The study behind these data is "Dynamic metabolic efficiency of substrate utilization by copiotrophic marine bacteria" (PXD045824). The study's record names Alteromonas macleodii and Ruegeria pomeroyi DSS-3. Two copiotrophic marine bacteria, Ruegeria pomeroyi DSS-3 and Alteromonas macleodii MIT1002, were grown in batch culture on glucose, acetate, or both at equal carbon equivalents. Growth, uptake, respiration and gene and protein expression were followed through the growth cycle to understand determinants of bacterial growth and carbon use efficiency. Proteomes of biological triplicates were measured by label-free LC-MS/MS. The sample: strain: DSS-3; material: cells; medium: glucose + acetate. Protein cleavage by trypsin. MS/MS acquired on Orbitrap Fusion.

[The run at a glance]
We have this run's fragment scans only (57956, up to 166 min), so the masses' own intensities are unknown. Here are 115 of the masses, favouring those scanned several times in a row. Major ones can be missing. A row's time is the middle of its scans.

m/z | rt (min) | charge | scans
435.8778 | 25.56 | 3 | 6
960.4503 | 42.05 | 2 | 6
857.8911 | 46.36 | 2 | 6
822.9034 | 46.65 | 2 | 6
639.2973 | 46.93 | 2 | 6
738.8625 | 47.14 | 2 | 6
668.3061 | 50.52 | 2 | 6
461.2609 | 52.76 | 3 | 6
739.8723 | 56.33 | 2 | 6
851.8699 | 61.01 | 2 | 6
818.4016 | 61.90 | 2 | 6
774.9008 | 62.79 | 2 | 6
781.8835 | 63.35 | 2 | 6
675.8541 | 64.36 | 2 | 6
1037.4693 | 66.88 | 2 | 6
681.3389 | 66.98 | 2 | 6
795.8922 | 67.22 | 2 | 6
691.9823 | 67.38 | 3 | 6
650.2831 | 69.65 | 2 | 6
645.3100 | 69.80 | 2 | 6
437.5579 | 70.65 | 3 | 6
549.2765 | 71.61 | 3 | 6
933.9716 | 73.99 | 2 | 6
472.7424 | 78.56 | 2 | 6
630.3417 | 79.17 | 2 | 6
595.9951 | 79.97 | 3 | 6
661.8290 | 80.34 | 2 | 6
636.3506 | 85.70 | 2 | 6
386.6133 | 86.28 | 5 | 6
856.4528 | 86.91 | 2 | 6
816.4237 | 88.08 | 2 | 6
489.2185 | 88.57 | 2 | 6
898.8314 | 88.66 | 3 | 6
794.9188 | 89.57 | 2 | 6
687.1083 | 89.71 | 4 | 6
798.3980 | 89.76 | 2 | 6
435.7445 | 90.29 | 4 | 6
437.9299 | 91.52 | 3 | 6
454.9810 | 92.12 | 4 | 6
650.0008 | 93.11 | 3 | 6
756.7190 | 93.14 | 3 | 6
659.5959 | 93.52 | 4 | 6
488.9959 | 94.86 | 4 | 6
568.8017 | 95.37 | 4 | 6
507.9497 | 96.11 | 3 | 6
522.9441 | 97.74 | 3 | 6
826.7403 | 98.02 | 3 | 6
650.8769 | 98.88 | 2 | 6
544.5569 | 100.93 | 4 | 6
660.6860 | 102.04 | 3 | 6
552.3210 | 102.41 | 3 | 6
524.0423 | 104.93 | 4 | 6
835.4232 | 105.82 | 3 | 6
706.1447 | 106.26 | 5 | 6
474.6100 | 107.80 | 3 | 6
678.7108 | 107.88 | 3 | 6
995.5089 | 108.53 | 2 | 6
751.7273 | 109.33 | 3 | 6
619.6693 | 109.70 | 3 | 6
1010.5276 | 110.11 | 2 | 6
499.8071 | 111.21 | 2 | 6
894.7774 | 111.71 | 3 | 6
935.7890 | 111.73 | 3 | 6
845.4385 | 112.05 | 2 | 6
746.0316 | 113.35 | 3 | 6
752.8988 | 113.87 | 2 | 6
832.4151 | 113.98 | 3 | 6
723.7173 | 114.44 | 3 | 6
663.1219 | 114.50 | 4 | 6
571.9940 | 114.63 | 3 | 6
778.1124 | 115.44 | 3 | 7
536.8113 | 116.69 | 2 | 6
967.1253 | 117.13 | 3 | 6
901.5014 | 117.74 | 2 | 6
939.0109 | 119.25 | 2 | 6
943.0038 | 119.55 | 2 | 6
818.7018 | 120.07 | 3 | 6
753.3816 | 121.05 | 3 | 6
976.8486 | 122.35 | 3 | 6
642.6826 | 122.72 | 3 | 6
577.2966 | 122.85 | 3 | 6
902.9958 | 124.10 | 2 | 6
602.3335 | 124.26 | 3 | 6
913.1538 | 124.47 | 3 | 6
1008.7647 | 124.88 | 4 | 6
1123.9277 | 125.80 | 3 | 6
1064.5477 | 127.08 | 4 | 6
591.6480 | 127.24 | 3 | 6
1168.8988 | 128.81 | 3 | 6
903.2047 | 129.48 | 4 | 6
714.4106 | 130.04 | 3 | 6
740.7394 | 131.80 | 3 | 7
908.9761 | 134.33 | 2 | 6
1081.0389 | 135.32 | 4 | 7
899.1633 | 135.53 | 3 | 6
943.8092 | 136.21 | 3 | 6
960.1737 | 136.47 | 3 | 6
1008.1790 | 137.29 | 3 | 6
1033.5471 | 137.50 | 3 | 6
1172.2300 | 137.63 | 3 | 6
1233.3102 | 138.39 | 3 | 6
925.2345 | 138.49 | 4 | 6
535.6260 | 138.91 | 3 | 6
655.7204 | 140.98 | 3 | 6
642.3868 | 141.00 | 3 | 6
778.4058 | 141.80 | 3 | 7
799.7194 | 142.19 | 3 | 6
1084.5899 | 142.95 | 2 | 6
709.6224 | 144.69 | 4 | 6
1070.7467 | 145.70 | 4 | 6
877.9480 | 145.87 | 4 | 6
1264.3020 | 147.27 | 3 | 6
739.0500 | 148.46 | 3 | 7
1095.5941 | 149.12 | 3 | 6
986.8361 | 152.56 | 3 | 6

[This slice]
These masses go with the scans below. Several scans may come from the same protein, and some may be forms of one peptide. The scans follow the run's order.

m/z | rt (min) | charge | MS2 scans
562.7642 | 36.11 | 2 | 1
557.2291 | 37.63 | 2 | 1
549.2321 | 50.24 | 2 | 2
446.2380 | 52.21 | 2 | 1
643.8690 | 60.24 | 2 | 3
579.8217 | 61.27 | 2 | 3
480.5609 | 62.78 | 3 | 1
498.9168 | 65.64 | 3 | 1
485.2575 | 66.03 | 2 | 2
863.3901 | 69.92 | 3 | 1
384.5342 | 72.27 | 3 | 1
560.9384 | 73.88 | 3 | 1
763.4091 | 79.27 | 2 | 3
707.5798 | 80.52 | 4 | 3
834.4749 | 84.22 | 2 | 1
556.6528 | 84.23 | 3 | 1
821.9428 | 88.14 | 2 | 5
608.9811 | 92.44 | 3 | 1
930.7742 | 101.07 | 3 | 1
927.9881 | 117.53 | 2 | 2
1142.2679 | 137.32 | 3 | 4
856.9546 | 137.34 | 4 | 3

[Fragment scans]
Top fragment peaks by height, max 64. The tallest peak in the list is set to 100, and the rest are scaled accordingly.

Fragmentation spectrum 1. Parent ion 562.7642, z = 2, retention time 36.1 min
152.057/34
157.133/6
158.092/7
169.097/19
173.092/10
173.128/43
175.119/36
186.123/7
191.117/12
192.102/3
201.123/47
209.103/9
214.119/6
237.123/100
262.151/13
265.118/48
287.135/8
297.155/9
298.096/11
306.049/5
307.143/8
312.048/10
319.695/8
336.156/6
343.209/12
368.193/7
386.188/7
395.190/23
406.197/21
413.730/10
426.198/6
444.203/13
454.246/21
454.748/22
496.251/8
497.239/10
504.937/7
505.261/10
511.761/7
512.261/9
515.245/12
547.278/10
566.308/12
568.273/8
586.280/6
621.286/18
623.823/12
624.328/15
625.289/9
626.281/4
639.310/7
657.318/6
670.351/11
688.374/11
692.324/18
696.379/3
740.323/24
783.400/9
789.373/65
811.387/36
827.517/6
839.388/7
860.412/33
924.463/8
Matches:
1. TYAPATEESR [0.99]
Source protein: DUF3726 domain-containing protein (SPO3188, Q5LNL5)
Peaks accounted for: 237.12 -> a2; 789.37 -> y7; 265.12 -> b2; 175.12 -> y1; 860.41 -> y8; 395.19 -> y7++; 621.29 -> y5; 692.32 -> y6; 262.15 -> y2; 386.19 -> y7-H2O++; 158.09 -> y1-NH3; 336.16 -> b3

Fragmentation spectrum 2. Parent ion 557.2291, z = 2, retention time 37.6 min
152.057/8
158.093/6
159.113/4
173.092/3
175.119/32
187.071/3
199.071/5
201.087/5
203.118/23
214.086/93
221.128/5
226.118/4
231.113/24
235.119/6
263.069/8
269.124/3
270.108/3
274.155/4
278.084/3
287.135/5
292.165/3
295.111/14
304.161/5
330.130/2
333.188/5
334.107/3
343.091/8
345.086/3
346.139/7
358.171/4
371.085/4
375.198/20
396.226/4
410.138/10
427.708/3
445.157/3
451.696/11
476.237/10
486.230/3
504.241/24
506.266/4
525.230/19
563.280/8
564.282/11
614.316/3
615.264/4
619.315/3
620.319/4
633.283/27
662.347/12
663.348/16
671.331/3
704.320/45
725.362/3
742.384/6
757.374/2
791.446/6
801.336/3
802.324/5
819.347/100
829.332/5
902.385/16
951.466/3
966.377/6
Matches:
1. FM(+15.99)DAEEAER [0.99]
Source protein: enoyl-CoA hydratase (SPO0147, Q5LWT8)
Peaks accounted for: 819.35 -> y7; 704.32 -> y6; 175.12 -> y1; 633.28 -> y5; 231.11 -> b2-CH4SO; 504.24 -> y4; 375.20 -> y3; 525.23 -> precursor-CH4SO++; 902.39 -> y8-CH4SO; 295.11 -> b2; 410.14 -> b3; 263.07 -> internal M(+15.99)D; 346.14 -> b3-CH4SO; 966.38 -> y8; 158.09 -> y1-NH3; 304.16 -> y2; 201.09 -> internal AE; 287.14 -> y2-NH3; 802.32 -> y7-NH3; 358.17 -> y3-NH3; 445.16 -> internal DAEE; 187.07 -> internal DA; 334.11 -> internal M(+15.99)DA; 173.09 -> internal AE-CO; 486.23 -> y4-H2O; 801.34 -> y7-H2O; 330.13 -> internal AEE

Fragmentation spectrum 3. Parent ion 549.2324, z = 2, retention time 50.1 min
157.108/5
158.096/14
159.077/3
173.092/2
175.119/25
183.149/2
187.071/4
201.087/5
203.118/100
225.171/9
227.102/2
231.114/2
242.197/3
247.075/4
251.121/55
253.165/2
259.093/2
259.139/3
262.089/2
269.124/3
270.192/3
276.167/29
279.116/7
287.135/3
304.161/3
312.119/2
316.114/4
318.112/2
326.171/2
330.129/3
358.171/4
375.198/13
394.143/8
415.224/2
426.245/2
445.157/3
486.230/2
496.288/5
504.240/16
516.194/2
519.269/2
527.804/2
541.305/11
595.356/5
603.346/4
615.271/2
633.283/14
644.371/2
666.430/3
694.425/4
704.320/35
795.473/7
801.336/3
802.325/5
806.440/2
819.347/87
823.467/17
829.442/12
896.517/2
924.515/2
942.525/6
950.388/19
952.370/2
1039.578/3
Against scan 2, the neutral mass is about 15.99 Da lighter. The peaks in common include scan 2's y1, y2, y3, y4, y5, y6 and y7. Moved by the same mass: that scan's b2 to 279.12, b3 to 394.14, y8 to 950.39.
Matches:
1. FMDAEEAER [0.99]
Source protein: enoyl-CoA hydratase (SPO0147, Q5LWT8)
Peaks accounted for: 819.35 -> y7; 251.12 -> a2; 704.32 -> y6; 175.12 -> y1; 950.39 -> y8; 504.24 -> y4; 633.28 -> y5; 375.20 -> y3; 394.14 -> b3; 279.12 -> b2; 157.11 -> y1-H2O; 802.33 -> y7-NH3; 201.09 -> internal AE; 247.08 -> internal MD; 316.11 -> internal DAE; 187.07 -> internal DA; 358.17 -> y3-NH3; 801.34 -> y7-H2O; 330.13 -> internal AEE; 287.14 -> y2-NH3; 159.08 -> internal DA-CO; 445.16 -> internal DAEE; 304.16 -> y2; 318.11 -> internal MDA; 486.23 -> y4-H2O; 615.27 -> y5-H2O; 259.09 -> internal EE; 312.12 -> internal AEE-H2O; 173.09 -> internal AE-CO
Probably mixed in: RLPEVVETR [z=2] - 270.19 -> b2; 276.17 -> y2; 496.29 -> b4; 595.36 -> b5; 603.35 -> y5; 694.43 -> b6; 823.47 -> b7; 829.44 -> y7; 924.52 -> b8; 942.53 -> y8

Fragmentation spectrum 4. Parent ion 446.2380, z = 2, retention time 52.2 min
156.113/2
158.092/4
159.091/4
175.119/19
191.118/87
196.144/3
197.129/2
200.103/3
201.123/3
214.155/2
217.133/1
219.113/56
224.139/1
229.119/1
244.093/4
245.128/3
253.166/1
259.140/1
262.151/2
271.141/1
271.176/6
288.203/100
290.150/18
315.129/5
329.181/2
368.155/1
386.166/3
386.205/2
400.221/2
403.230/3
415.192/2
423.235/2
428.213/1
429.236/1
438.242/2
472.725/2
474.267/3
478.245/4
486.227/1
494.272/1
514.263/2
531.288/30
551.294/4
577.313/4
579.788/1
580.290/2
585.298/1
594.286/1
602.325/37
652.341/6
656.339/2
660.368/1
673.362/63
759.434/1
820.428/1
Matches:
1. AFAAGADIR [0.99]
Source protein: enoyl-CoA hydratase (SPO0147, Q5LWT8)
Peaks accounted for: 288.20 -> y2; 191.12 -> a2; 673.36 -> y7; 219.11 -> b2; 602.33 -> y6; 531.29 -> y5; 175.12 -> y1; 290.15 -> b3; 271.18 -> y2-NH3; 315.13 -> internal AGAD; 244.09 -> internal GAD; 158.09 -> y1-NH3; 403.23 -> y3; 200.10 -> internal AAG; 201.12 -> internal DI-CO; 474.27 -> y4; 656.34 -> y7-NH3; 514.26 -> y5-NH3; 386.21 -> y3-NH3; 585.30 -> y6-NH3; 820.43 -> y8; 271.14 -> internal AAGA; 229.12 -> internal DI

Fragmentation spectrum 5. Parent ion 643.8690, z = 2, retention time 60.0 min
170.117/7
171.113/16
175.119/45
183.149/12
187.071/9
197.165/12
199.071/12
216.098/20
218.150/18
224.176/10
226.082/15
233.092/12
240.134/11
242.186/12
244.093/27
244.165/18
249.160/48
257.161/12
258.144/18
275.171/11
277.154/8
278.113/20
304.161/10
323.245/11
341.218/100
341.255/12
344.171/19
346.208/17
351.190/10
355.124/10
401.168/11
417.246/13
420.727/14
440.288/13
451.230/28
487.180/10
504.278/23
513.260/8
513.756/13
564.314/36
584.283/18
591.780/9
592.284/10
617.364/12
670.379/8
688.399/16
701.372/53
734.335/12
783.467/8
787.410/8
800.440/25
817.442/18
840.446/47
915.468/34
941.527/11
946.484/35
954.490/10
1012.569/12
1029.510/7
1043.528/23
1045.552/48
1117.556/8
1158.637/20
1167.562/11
Matches:
1. KLVEEALSAAQK [0.99]
Source protein: enoyl-CoA hydratase (SPO0147, Q5LWT8)
Peaks accounted for: 1045.55 -> y10; 946.48 -> y9; 504.28 -> y5; 1158.64 -> y11; 258.14 -> y2-NH3; 817.44 -> y8; 346.21 -> y3; 688.40 -> y7; 417.25 -> y4; 242.19 -> b2; 1012.57 -> b10; 257.16 -> y2-H2O; 617.36 -> y6; 341.26 -> b3; 323.25 -> b3-H2O; 275.17 -> y2; 941.53 -> b9; 224.18 -> b2-H2O; 783.47 -> b7; 670.38 -> b6
Probably mixed in: AVYNPTSDVPPK [z=2] - 171.11 -> b2; 244.17 -> y2; 341.22 -> y3; 440.29 -> y4; 840.45 -> y8; 954.49 -> y9; 1117.56 -> y10

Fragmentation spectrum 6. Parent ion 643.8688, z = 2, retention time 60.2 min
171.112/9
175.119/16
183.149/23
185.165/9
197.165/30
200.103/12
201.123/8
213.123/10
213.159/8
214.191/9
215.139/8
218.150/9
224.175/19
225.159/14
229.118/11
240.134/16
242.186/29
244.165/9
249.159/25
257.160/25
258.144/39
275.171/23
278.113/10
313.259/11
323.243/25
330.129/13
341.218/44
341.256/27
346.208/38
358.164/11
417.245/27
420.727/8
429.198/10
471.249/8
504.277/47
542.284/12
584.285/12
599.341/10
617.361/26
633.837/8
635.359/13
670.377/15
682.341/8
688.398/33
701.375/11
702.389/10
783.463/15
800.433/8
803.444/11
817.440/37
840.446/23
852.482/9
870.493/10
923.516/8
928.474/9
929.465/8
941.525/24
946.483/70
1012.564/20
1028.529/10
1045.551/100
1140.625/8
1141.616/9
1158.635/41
Same precursor as scan 5 and at about the same time. Recurring here: scan 5's y4, y5, y6, y7, y8, y9, y10 and y11.
Matches:
1. KLVEEALSAAQK [0.99]
Source protein: enoyl-CoA hydratase (SPO0147, Q5LWT8)
Peaks accounted for: 1045.55 -> y10; 946.48 -> y9; 504.28 -> y5; 1158.64 -> y11; 258.14 -> y2-NH3; 346.21 -> y3; 817.44 -> y8; 688.40 -> y7; 242.19 -> b2; 341.26 -> b3; 417.25 -> y4; 617.36 -> y6; 323.24 -> b3-H2O; 257.16 -> y2-H2O; 941.53 -> b9; 275.17 -> y2; 1012.56 -> b10; 224.18 -> b2-H2O; 783.46 -> b7; 670.38 -> b6; 225.16 -> b2-NH3; 635.36 -> precursor-NH3++; 330.13 -> internal EEA; 200.10 -> internal AQ; 229.12 -> internal VE; 313.26 -> a3; 870.49 -> b8; 429.20 -> internal VEEA; 1028.53 -> y10-NH3; 599.34 -> b5; 1141.62 -> y11-NH3; 214.19 -> a2; 928.47 -> y9-H2O; 185.17 -> internal LV-CO; 852.48 -> b8-H2O; 201.12 -> internal LS; 923.52 -> b9-H2O; 929.47 -> y9-NH3; 213.16 -> internal LV; 1140.63 -> b11

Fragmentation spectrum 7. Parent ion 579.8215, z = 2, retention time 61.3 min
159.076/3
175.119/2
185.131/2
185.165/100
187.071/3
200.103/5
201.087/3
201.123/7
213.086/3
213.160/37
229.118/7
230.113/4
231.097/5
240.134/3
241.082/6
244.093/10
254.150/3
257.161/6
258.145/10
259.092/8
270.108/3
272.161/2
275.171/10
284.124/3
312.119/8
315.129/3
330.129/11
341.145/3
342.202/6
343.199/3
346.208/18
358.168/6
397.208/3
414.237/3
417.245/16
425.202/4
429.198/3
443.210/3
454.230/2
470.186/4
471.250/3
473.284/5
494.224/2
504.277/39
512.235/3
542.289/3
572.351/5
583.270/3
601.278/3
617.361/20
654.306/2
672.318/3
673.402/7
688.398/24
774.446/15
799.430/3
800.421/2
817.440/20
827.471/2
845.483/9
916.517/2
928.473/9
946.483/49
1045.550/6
Compared with scan 6, this peptide measures about 128.09 Da lighter. Recurring here: that scan's y3, y4, y5, y6, y7, y8, y9 and y10. Shifted by that mass: that scan's b3 to 213.16 (b2 here).
Matches:
1. LVEEALSAAQK [0.99]
Source protein: enoyl-CoA hydratase (SPO0147, Q5LWT8)
Peaks accounted for: 185.17 -> a2; 946.48 -> y9; 504.28 -> y5; 213.16 -> b2; 688.40 -> y7; 617.36 -> y6; 817.44 -> y8; 346.21 -> y3; 417.25 -> y4; 330.13 -> internal EEA; 258.15 -> y2-NH3; 275.17 -> y2; 928.47 -> y9-H2O; 259.09 -> internal EE; 312.12 -> internal EEA-H2O; 229.12 -> internal VE; 201.12 -> internal LS; 257.16 -> y2-H2O; 241.08 -> internal EE-H2O; 342.20 -> b3; 1045.55 -> y10; 200.10 -> internal AQ; 231.10 -> internal EE-CO; 230.11 -> internal SAA; 343.20 -> internal ALSA; 799.43 -> y8-H2O; 159.08 -> internal SA; 201.09 -> internal EA; 443.21 -> internal EEAL; 254.15 -> internal ALS-H2O; 429.20 -> internal VEEA; 800.42 -> y8-NH3; 272.16 -> internal ALS
Probably mixed in: GADAATTVANLR [z=2] - 175.12 -> y1; 244.09 -> b3; 315.13 -> b4; 473.28 -> y4; 572.35 -> y5; 673.40 -> y6; 774.45 -> y7; 845.48 -> y8; 916.52 -> y9

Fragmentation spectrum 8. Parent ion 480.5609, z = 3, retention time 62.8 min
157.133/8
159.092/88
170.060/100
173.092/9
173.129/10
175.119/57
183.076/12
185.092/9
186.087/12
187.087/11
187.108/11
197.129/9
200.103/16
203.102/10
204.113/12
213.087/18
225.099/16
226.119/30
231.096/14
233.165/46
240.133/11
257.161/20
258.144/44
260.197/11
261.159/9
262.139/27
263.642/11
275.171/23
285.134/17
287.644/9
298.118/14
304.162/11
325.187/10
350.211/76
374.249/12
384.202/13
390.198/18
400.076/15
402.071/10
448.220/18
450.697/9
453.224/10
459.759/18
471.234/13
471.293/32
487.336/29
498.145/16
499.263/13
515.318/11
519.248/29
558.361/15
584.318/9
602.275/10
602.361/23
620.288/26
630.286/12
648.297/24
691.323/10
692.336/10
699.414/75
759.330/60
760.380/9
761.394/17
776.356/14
Matches:
1. VFHSMFATEDQK [0.99]
Source protein: enoyl-CoA hydratase (SPO0147, Q5LWT8)
Peaks accounted for: 258.14 -> y2-NH3; 620.29 -> y5; 275.17 -> y2; 257.16 -> y2-H2O; 390.20 -> y3; 384.20 -> b3; 471.23 -> b4; 187.09 -> y3-NH3++; 691.32 -> y6; 453.22 -> b4-H2O; 602.28 -> b5

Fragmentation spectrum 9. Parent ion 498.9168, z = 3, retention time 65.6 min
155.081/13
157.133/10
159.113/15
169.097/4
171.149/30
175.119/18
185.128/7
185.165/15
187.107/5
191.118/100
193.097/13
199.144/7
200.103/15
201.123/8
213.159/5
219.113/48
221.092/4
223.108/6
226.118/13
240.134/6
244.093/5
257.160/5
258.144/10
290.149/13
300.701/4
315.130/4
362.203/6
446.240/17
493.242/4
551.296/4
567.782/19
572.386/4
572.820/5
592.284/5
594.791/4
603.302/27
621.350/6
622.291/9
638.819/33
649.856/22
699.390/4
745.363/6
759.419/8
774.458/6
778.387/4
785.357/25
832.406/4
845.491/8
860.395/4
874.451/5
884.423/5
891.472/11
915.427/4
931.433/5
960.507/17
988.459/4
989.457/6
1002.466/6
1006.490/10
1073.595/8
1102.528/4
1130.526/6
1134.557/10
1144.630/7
Compared with scan 4, this peptide measures about 603.27 Da heavier. The peaks in common include that scan's b2 and b3. Moved by the same mass: that scan's y1 to 778.39 (y6 here), y2 to 891.47 (y7 here), y3 to 1006.49 (y8 here), y5 to 1134.56 (y10 here).
Matches:
1. AFAAGADIREMSQK [0.99]
Source protein: enoyl-CoA hydratase (SPO0147, Q5LWT8)
Peaks accounted for: 191.12 -> a2; 219.11 -> b2; 638.82 -> y12++; 603.30 -> y11++; 567.78 -> y10++; 446.24 -> y7++; 200.10 -> internal AAG; 290.15 -> b3; 891.47 -> y7; 1134.56 -> y10; 258.14 -> y2-NH3; 1006.49 -> y8; 622.29 -> y5; 362.20 -> y3; 874.45 -> y7-NH3; 244.09 -> internal GAD; 257.16 -> y2-H2O; 315.13 -> internal AGAD; 778.39 -> y6; 493.24 -> y4; 594.79 -> y11-NH3++

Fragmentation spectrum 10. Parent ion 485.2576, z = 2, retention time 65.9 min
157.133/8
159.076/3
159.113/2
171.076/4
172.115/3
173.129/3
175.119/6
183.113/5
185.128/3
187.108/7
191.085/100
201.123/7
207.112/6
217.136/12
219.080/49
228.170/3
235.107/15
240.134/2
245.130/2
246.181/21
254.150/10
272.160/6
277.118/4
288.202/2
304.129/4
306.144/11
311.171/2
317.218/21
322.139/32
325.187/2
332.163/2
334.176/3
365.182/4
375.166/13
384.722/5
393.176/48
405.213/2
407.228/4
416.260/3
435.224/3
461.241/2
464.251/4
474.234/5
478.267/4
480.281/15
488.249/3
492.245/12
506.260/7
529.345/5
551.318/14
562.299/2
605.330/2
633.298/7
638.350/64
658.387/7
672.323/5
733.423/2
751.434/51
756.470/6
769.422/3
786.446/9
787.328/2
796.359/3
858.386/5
Matches:
1. SMISAYAVK [0.99]
Source protein: enoyl-CoA hydratase (SPO0147, Q5LWT8)
Peaks accounted for: 191.09 -> a2; 638.35 -> y6; 751.43 -> y7; 219.08 -> b2; 393.18 -> internal SAYA; 322.14 -> internal SAY; 246.18 -> y2; 317.22 -> y3; 235.11 -> internal AY; 480.28 -> y4; 551.32 -> y5; 217.14 -> internal MI-CO; 306.14 -> internal AYA; 254.15 -> internal ISA-H2O; 201.12 -> internal IS; 272.16 -> internal ISA; 207.11 -> internal AY-CO; 183.11 -> internal IS-H2O; 304.13 -> internal SAY-H2O; 334.18 -> internal YAV; 173.13 -> internal IS-CO; 435.22 -> internal ISAY; 228.17 -> y2-H2O; 159.08 -> internal SA; 245.13 -> internal MI; 332.16 -> b3; 733.42 -> y7-H2O; 405.21 -> internal AYAV

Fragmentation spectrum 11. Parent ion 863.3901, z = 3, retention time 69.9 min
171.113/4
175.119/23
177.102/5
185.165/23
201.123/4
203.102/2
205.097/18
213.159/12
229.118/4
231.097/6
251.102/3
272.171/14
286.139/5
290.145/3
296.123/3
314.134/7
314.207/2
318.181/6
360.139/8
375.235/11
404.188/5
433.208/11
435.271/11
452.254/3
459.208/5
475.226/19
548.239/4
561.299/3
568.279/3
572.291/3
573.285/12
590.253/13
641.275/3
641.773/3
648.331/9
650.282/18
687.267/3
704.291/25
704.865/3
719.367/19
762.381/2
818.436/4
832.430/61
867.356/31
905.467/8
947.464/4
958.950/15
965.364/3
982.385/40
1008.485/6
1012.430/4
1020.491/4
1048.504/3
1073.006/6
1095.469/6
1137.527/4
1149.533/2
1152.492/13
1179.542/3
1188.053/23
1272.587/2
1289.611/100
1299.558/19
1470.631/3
Matches: unidentified
Seems to contain ions of: IVTEEVPRQQEEEDSVASADLSR [z=3] - 175.12 -> y1; 213.16 -> b2; 314.21 -> b3; 375.24 -> y3; 561.30 -> y5; 572.29 -> b5; 648.33 -> y6; 719.37 -> y7; 818.44 -> y8; 905.47 -> y9; 1020.49 -> y10; 1149.53 -> y11

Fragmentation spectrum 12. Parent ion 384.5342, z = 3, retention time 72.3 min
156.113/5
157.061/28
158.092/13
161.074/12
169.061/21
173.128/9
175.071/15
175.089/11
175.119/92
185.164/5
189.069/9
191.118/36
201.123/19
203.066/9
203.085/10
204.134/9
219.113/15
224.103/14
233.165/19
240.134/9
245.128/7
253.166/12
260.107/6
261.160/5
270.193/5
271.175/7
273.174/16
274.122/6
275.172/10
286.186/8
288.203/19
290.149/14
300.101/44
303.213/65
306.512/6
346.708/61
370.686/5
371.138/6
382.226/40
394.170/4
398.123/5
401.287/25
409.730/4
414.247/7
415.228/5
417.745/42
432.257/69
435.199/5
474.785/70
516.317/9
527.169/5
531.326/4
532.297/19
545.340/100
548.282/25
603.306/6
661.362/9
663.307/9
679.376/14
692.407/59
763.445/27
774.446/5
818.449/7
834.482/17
Matches:
1. EGMAAFLEKR [0.99]
Source protein: enoyl-CoA hydratase (SPO0147, Q5LWT8)
Peaks accounted for: 545.34 -> y4; 175.12 -> y1; 432.26 -> y3; 303.21 -> y2; 346.71 -> y5++; 692.41 -> y5; 300.10 -> b3-H2O; 417.75 -> y7++; 382.23 -> y6++; 191.12 -> internal AF-CO; 763.45 -> y6; 169.06 -> b2-H2O; 233.17 -> internal FL-CO; 834.48 -> y7; 273.17 -> y4++; 219.11 -> internal AF; 290.15 -> internal AAF; 158.09 -> y1-NH3; 161.07 -> internal GM-CO; 175.09 -> internal MA-CO; 203.09 -> internal MA; 189.07 -> internal GM; 286.19 -> y2-NH3; 414.25 -> y3-H2O; 260.11 -> internal GMA; 371.14 -> b4-H2O; 274.12 -> internal MAA; 261.16 -> internal FL; 415.23 -> y3-NH3

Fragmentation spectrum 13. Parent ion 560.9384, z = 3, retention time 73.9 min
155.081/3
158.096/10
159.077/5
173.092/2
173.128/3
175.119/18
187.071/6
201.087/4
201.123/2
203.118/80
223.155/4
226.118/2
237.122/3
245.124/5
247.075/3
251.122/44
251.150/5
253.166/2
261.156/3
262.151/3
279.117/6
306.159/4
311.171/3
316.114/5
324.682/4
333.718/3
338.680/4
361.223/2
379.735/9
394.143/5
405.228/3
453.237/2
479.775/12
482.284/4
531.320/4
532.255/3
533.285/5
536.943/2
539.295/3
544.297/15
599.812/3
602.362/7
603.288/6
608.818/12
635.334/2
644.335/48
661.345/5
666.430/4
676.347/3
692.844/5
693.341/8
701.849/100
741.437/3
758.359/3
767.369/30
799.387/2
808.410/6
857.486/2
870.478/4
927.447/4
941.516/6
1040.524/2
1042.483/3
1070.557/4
Compared with scan 3, this peptide measures about 583.34 Da heavier. Shared peaks include that scan's b2, b3 and y1.
Matches:
1. FMDAEEAERAGLVSR [0.99]
Source protein: enoyl-CoA hydratase (SPO0147, Q5LWT8)
Peaks accounted for: 701.85 -> y13++; 644.34 -> y12++; 251.12 -> a2; 767.37 -> y14++; 175.12 -> y1; 544.30 -> y10++; 608.82 -> y11++; 479.78 -> y9++; 379.74 -> y7++; 693.34 -> y13-NH3++; 602.36 -> y6; 187.07 -> internal DA; 279.12 -> b2; 941.52 -> y9-NH3; 692.84 -> y13-H2O++; 394.14 -> b3; 159.08 -> internal DA-CO; 245.12 -> y2-NH3; 316.11 -> internal DAE; 531.32 -> y5; 870.48 -> y8-NH3; 201.09 -> internal AE; 1070.56 -> y10-NH3; 247.08 -> internal MD; 741.44 -> y7-NH3; 262.15 -> y2; 758.36 -> y14-H2O++; 599.81 -> y11-H2O++; 361.22 -> y3; 635.33 -> y12-H2O++; 173.09 -> internal AE-CO

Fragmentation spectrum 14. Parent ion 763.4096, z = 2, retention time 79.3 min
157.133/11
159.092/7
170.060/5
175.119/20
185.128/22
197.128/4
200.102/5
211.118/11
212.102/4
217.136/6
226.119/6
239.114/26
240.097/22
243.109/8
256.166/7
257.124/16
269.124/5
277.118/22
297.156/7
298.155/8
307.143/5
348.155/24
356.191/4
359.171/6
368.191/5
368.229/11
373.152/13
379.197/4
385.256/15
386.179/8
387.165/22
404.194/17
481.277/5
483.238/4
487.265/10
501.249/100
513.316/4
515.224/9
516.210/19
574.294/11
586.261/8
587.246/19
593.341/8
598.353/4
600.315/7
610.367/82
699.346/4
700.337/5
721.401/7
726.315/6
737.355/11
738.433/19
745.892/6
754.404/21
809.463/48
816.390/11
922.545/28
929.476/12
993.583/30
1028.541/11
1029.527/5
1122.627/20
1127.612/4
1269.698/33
Matches:
1. QQFEALAQPGAPLR [0.99]
Source protein: Tetratricopeptide repeat-like domain-containing protein (SPO2330, Q5LR02)
Peaks accounted for: 610.37 -> y6; 809.46 -> y8; 1269.70 -> y12; 993.58 -> y10; 922.55 -> y9; 239.11 -> b2-H2O; 348.16 -> internal FEA; 277.12 -> internal FE; 240.10 -> b2-NH3; 387.17 -> b3-NH3; 754.40 -> precursor-H2O++; 175.12 -> y1; 1122.63 -> y11; 516.21 -> b4-NH3; 587.25 -> b5-NH3; 738.43 -> y7; 404.19 -> b3; 257.12 -> b2; 385.26 -> y3; 368.23 -> y3-NH3; 515.22 -> b4-H2O; 586.26 -> b5-H2O; 593.34 -> y6-NH3; 386.18 -> b3-H2O; 721.40 -> y7-NH3; 297.16 -> internal AQP; 226.12 -> internal QP; 700.34 -> b6-NH3; 200.10 -> internal AQ; 699.35 -> b6-H2O; 513.32 -> y5
Probably mixed in: IAAGSVVLSEVPPC(+57.02)K [z=2] - 185.13 -> b2; 256.17 -> b3; 307.14 -> y2; 501.25 -> y4; 598.35 -> b7; 600.32 -> y5; 816.39 -> y7; 929.48 -> y8; 1028.54 -> y9; 1127.61 -> y10

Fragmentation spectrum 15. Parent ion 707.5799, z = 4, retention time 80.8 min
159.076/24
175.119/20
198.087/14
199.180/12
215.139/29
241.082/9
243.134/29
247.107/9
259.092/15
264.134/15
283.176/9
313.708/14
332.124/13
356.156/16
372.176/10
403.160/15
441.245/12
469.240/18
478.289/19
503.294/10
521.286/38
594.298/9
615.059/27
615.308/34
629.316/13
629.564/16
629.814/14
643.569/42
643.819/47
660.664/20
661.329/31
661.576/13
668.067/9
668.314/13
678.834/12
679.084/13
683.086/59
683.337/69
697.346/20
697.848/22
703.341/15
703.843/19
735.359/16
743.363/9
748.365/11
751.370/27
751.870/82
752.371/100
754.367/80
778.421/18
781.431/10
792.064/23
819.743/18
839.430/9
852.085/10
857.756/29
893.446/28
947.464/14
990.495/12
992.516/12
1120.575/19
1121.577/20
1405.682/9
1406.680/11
Matches: unassigned

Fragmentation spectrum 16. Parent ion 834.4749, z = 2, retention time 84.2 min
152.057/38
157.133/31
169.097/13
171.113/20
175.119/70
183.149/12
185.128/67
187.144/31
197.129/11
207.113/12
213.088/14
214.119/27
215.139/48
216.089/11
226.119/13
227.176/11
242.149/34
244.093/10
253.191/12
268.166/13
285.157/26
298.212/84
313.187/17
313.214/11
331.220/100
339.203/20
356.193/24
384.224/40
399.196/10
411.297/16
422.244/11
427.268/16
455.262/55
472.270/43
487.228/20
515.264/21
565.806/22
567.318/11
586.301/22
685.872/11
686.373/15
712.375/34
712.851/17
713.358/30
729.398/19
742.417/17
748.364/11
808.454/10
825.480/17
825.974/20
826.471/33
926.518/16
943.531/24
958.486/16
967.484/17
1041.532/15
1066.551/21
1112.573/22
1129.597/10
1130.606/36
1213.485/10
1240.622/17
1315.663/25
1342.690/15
Matches:
1. ALLLQADTLPVSDRR [0.99]
Source protein: Tetratricopeptide repeat-like domain-containing protein (SPO2330, Q5LR02)
Peaks accounted for: 331.22 -> y2; 298.21 -> b3; 175.12 -> y1; 185.13 -> b2; 215.14 -> internal TL; 472.27 -> y8++; 242.15 -> internal LQ; 712.38 -> y6-NH3; 826.47 -> b8; 187.14 -> internal TL-CO; 157.13 -> a2; 943.53 -> y8; 1112.57 -> y10-NH3; 515.26 -> y4-H2O; 729.40 -> y6; 1240.62 -> y11-NH3; 742.42 -> y13++; 313.19 -> internal LQA; 411.30 -> b4; 1041.53 -> y9-NH3; 686.37 -> y12++ isotope; 197.13 -> internal PV; 685.87 -> y12++; 227.18 -> internal LL; 808.45 -> b8-H2O; 1129.60 -> y10
Probably mixed in: AAAAGC(+57.02)VVIDNSSLYR [z=2] - 214.12 -> b3; 285.16 -> b4; 967.48 -> y8; 1066.55 -> y9

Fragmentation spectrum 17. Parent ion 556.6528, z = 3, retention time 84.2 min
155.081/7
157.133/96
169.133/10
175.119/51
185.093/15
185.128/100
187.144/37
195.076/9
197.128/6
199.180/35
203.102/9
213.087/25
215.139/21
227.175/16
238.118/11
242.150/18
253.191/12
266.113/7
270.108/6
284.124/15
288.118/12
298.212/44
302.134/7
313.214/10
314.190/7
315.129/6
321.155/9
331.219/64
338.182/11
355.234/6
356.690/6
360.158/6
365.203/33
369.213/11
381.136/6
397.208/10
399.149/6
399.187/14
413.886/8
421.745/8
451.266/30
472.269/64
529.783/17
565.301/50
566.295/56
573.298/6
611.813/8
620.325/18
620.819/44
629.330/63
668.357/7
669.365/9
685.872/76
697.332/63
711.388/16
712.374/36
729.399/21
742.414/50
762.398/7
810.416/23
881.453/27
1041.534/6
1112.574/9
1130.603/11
Same neutral mass as scan 16, at another charge and at about the same time. Shared peaks include that scan's b2, b3, y1, y2, y6, y8++, y12++ and y13++.
Matches:
1. ALLLQADTLPVSDRR [0.99]
Source protein: Tetratricopeptide repeat-like domain-containing protein (SPO2330, Q5LR02)
Peaks accounted for: 185.13 -> b2; 157.13 -> a2; 685.87 -> y12++; 472.27 -> y8++; 331.22 -> y2; 629.33 -> y11++; 175.12 -> y1; 742.41 -> y13++; 565.30 -> y10++; 620.82 -> y11-NH3++; 298.21 -> b3; 187.14 -> internal TL-CO; 712.37 -> y6-NH3; 199.18 -> internal LL-CO; 365.20 -> y6++; 215.14 -> internal TL; 729.40 -> y6; 242.15 -> internal LQ; 620.33 -> y11-H2O++; 529.78 -> y9++; 227.18 -> internal LL; 711.39 -> y6-H2O; 399.19 -> internal PVSD; 288.12 -> internal ADT; 169.13 -> internal PV-CO; 1112.57 -> y10-NH3; 421.75 -> y7++; 314.19 -> y2-NH3; 355.23 -> internal LLQ; 356.69 -> y6-NH3++; 1041.53 -> y9-NH3; 197.13 -> internal PV; 315.13 -> internal QAD; 270.11 -> internal ADT-H2O
Probably mixed in: ETALMDIYR [z=2] - 302.13 -> b3; 338.18 -> y2; 451.27 -> y3; 566.30 -> y4; 697.33 -> y5; 810.42 -> y6; 881.45 -> y7

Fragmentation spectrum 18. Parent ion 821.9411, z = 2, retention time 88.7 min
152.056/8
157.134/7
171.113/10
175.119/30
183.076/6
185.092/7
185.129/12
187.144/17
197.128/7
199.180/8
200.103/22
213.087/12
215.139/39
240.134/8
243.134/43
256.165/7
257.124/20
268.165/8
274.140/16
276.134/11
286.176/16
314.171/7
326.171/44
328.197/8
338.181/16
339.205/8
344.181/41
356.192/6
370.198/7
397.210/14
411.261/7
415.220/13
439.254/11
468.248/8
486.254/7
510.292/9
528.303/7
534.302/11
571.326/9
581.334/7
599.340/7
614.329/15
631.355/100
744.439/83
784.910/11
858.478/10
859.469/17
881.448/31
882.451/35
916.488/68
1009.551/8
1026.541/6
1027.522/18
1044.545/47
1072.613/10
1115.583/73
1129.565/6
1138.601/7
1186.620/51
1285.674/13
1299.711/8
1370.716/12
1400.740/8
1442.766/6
Matches:
1. LETLAAQGDLPPVYR [0.99]
Source protein: Tetratricopeptide repeat-like domain-containing protein (SPO2330, Q5LR02)
Peaks accounted for: 631.36 -> y5; 744.44 -> y6; 1115.58 -> y10; 916.49 -> y8; 1186.62 -> y11; 1044.55 -> y9; 326.17 -> b3-H2O; 243.13 -> b2; 344.18 -> b3; 215.14 -> a2; 175.12 -> y1; 1027.52 -> y9-NH3; 859.47 -> y7; 338.18 -> y2; 286.18 -> internal TLA; 614.33 -> y5-NH3; 415.22 -> internal ETLA; 185.13 -> internal LA; 439.25 -> b4-H2O; 534.30 -> y4; 510.29 -> b5-H2O; 1400.74 -> y13; 268.17 -> internal TLA-H2O; 1299.71 -> y12; 581.33 -> b6-H2O; 197.13 -> internal PV; 157.13 -> internal LA-CO; 256.17 -> internal LAA; 528.30 -> b5; 599.34 -> b6; 1026.54 -> y9-H2O
Probably mixed in: AQGVFQKPFVEFSR [z=2] - 200.10 -> b2; 257.12 -> b3; 356.19 -> b4; 881.45 -> y7; 1009.55 -> y8

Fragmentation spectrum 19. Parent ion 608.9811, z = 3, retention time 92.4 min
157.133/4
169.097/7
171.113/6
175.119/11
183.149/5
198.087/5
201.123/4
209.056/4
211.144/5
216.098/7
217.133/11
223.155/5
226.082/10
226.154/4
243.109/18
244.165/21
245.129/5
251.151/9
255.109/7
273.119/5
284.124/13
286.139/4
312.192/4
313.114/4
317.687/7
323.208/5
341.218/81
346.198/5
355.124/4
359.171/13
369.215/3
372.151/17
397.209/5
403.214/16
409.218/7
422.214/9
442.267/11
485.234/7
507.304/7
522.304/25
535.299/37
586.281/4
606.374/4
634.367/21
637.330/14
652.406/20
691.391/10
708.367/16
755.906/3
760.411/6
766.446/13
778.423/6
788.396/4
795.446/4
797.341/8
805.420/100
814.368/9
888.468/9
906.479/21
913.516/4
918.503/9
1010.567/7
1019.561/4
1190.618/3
Matches:
1. NQELTNNPFNPLTPPK picked at isotope +1 [0.90]
Source protein: DNA-directed RNA polymerase subunit beta' (rpoC, Q5LMQ6)
Peaks accounted for: 341.22 -> y3; 244.17 -> y2; 652.41 -> y6; 243.11 -> b2; 372.15 -> b3; 359.17 -> internal NPF; 766.45 -> y7; 442.27 -> y4; 226.08 -> b2-NH3; 814.37 -> b7; 797.34 -> b7-NH3; 1010.57 -> y9; 485.23 -> b4; 171.11 -> y3++; 323.21 -> y3-H2O; 586.28 -> b5; 312.19 -> internal PLT; 355.12 -> b3-NH3; 226.15 -> y2-H2O; 913.52 -> y8
Probably mixed in: HLGNLVGSQLPADLYAR [z=3] - 175.12 -> y1; 251.15 -> b2; 409.22 -> y3; 422.21 -> b4; 522.30 -> y4; 535.30 -> b5; 634.37 -> b6; 637.33 -> y5; 691.39 -> b7; 708.37 -> y6; 778.42 -> b8; 805.42 -> y7; 906.48 -> b9; 918.50 -> y8; 1019.56 -> b10; 1190.62 -> y11

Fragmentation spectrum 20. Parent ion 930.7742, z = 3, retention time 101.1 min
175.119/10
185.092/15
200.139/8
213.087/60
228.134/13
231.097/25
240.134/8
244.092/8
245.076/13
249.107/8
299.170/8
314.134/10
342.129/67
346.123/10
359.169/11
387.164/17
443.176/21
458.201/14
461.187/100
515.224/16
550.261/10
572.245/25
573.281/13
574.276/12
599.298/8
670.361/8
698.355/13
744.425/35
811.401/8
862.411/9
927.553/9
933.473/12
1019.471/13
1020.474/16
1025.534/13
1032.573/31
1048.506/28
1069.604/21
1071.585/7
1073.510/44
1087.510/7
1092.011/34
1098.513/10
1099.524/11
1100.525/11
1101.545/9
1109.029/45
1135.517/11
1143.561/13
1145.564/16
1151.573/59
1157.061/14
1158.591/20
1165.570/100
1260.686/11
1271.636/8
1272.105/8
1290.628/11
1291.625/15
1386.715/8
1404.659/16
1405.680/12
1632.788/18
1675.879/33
Matches:
1. RGPATEAQTLYTDLDAGRNDALPDET [0.90]
Source protein: S4 domain protein (SPO1418, Q5LTJ6)
Peaks accounted for: 461.19 -> y4; 1165.57 -> b22++; 342.13 -> internal PDE; 1109.03 -> b21++; 1073.51 -> b20++; 231.10 -> y2-H2O; 443.18 -> y4-H2O; 1632.79 -> b15; 1404.66 -> b13; 1157.06 -> b22-NH3++; 1025.53 -> b10; 574.28 -> y5; 1100.53 -> b21-NH3++; 346.12 -> y3-H2O; 244.09 -> internal DAG; 811.40 -> b8; 249.11 -> y2; 1087.51 -> y10

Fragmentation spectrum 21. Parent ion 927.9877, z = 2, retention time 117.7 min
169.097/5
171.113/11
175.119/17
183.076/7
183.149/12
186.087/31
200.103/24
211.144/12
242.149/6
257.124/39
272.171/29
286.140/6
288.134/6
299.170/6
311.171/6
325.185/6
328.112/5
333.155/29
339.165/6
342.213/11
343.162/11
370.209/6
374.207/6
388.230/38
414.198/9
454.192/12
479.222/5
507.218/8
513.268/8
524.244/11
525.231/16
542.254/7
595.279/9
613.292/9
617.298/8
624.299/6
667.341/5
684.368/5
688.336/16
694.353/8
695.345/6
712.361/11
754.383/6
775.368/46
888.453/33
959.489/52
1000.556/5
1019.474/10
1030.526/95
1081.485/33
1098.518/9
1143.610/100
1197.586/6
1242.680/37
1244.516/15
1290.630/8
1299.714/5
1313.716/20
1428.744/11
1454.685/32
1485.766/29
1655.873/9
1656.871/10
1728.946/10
Matches:
1. AQGLGDAVIAALSANDAAAR [0.99]
Source protein: Tetratricopeptide repeat-like domain-containing protein (SPO2330, Q5LR02)
Peaks accounted for: 1143.61 -> y12; 1030.53 -> y11; 959.49 -> y10; 775.37 -> y8; 257.12 -> b3; 388.23 -> y4; 1242.68 -> y13; 888.45 -> y9; 186.09 -> internal QG; 1485.77 -> y16; 200.10 -> b2; 1313.72 -> y14; 175.12 -> y1; 688.34 -> y7; 525.23 -> b6-NH3; 524.24 -> b6-H2O; 343.16 -> internal GLGD; 171.11 -> internal GL; 712.36 -> b8; 342.21 -> a4; 1428.74 -> y15; 1656.87 -> y18 isotope; 595.28 -> b7-H2O; 1655.87 -> y18; 613.29 -> b7; 694.35 -> b8-H2O; 617.30 -> y6; 183.08 -> b2-NH3; 542.25 -> b6; 299.17 -> internal QGL; 370.21 -> b4; 286.14 -> internal LGD; 684.37 -> a8

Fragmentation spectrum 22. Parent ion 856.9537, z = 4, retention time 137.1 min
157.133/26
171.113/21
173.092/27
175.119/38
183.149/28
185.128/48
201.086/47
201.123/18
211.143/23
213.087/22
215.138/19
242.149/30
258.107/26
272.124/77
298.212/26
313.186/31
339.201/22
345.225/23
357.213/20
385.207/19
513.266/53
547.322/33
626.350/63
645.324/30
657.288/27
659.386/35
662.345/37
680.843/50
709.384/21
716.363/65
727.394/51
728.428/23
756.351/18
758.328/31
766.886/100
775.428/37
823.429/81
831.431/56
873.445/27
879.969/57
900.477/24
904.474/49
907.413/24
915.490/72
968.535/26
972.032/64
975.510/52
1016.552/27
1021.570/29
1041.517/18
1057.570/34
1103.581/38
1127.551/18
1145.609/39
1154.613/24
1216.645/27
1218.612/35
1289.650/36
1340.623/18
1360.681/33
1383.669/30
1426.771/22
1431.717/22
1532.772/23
Matches:
1. AEALGAITPDSTGGAAVLALLTAAADSGKGDTAAAVAR [0.99]
Source protein: Tetratricopeptide repeat-like domain-containing protein (SPO2330, Q5LR02)
Peaks accounted for: 766.89 -> y17++; 823.43 -> y18++; 272.12 -> b3; 915.49 -> y20++; 716.36 -> y16++; 972.03 -> y21++; 626.35 -> b7; 879.97 -> y19++; 831.43 -> y9; 513.27 -> b6; 727.39 -> b8; 680.84 -> y15++; 185.13 -> internal AL; 201.09 -> b2; 1103.58 -> y12; 175.12 -> y1; 1289.65 -> y14; 1218.61 -> y13; 659.39 -> y7; 1360.68 -> y15; 313.19 -> internal ALGA; 1383.67 -> b16; 242.15 -> internal ALG; 645.32 -> y14++; 1021.57 -> y22++; 1016.55 -> y11; 173.09 -> a2; 157.13 -> internal AL-CO; 298.21 -> internal LAL; 258.11 -> internal AAD; 1532.77 -> y17; 345.23 -> y3; 213.09 -> internal PD; 1431.72 -> y16; 709.38 -> b8-H2O; 171.11 -> internal LG; 357.21 -> a4; 385.21 -> b4; 215.14 -> internal IT; 1127.55 -> b12

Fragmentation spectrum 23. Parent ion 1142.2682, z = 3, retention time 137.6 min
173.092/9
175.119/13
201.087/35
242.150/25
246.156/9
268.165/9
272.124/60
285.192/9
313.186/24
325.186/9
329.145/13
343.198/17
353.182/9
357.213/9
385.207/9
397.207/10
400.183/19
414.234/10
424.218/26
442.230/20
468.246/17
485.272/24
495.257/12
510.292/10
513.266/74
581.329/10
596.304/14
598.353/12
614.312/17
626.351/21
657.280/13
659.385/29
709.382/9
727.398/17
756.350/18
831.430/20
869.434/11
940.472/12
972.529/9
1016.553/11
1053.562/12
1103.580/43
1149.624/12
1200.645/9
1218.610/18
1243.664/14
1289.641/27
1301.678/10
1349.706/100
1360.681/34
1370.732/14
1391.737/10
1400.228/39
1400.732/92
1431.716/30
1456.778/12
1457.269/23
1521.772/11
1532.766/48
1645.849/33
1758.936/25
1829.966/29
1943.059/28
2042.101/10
Same neutral mass as scan 22, at another charge. Shared peaks include scan 22's y9, y11, y12, y13, y14, y15, y16 and y17.
Matches:
1. AEALGAITPDSTGGAAVLALLTAAADSGKGDTAAAVAR [0.99]
Source protein: Tetratricopeptide repeat-like domain-containing protein (SPO2330, Q5LR02)
Peaks accounted for: 1349.71 -> y30++; 1400.73 -> y31++ isotope; 513.27 -> b6; 272.12 -> b3; 1532.77 -> y17; 1103.58 -> y12; 1400.23 -> y31++; 201.09 -> b2; 1360.68 -> y15; 1645.85 -> y18; 1431.72 -> y16; 659.39 -> y7; 1829.97 -> y20; 1943.06 -> y21; 1289.64 -> y14; 424.22 -> b5-H2O; 1758.94 -> y19; 242.15 -> internal ALG; 485.27 -> a6; 313.19 -> internal ALGA; 1457.27 -> y32++ isotope; 626.35 -> b7; 831.43 -> y9; 442.23 -> b5; 1218.61 -> y13; 343.20 -> internal GAIT; 727.40 -> b8; 1243.66 -> y28++; 329.15 -> internal AAAD; 175.12 -> y1; 1149.62 -> y26++; 1456.78 -> y32++; 495.26 -> b6-H2O; 598.35 -> a7; 1016.55 -> y11; 414.23 -> a5; 173.09 -> a2; 709.38 -> b8-H2O; 385.21 -> b4; 357.21 -> a4; 246.16 -> y2

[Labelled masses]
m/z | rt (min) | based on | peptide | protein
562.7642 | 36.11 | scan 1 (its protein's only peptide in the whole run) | TYAPATEESR | DUF3726 domain-containing protein (Q5LNL5) (rests on one peptide)
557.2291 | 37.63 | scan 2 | FM(+15.99)DAEEAER | enoyl-CoA hydratase (Q5LWT8)
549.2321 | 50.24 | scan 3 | FMDAEEAER | enoyl-CoA hydratase (Q5LWT8)
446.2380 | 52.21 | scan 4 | AFAAGADIR | enoyl-CoA hydratase (Q5LWT8)
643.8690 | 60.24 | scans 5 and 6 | KLVEEALSAAQK | enoyl-CoA hydratase (Q5LWT8)
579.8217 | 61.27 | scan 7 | LVEEALSAAQK | enoyl-CoA hydratase (Q5LWT8)
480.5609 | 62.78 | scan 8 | VFHSMFATEDQK | enoyl-CoA hydratase (Q5LWT8)
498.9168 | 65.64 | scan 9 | AFAAGADIREMSQK | enoyl-CoA hydratase (Q5LWT8)
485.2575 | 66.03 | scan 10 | SMISAYAVK | enoyl-CoA hydratase (Q5LWT8)
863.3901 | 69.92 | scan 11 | not assigned | -
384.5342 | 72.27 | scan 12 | EGMAAFLEKR | enoyl-CoA hydratase (Q5LWT8)
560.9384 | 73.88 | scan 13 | FMDAEEAERAGLVSR | enoyl-CoA hydratase (Q5LWT8)
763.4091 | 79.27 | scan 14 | QQFEALAQPGAPLR | Tetratricopeptide repeat-like domain-containing protein (Q5LR02)
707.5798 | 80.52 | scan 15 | not assigned | -
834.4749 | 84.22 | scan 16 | ALLLQADTLPVSDRR | Tetratricopeptide repeat-like domain-containing protein (Q5LR02)
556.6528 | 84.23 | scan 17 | ALLLQADTLPVSDRR | Tetratricopeptide repeat-like domain-containing protein (Q5LR02)
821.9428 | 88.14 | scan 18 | LETLAAQGDLPPVYR | Tetratricopeptide repeat-like domain-containing protein (Q5LR02)
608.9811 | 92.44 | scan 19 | NQELTNNPFNPLTPPK picked at isotope +1 | rpoC
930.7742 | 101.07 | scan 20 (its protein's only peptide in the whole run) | RGPATEAQTLYTDLDAGRNDALPDET | S4 domain protein (Q5LTJ6) (rests on one peptide)
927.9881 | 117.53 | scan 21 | AQGLGDAVIAALSANDAAAR | Tetratricopeptide repeat-like domain-containing protein (Q5LR02)
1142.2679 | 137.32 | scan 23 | AEALGAITPDSTGGAAVLALLTAAADSGKGDTAAAVAR | Tetratricopeptide repeat-like domain-containing protein (Q5LR02)
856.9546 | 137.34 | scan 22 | AEALGAITPDSTGGAAVLALLTAAADSGKGDTAAAVAR | Tetratricopeptide repeat-like domain-containing protein (Q5LR02)

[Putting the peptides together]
- Scans 2, 3, 4, 5, 6, 7, 8, 9, 10, 12 and 13: 9 peptides of enoyl-CoA hydratase (SPO0147, Q5LWT8). These scans cover residues 60-73, 165-179, 185-196, 201-209 and 230-251 of its 258 residues.
- Scans 14, 16, 17, 18, 21, 22 and 23: 5 peptides of Tetratricopeptide repeat-like domain-containing protein (SPO2330, Q5LR02). These scans cover residues 91-163 and 170-198 of its 258 residues.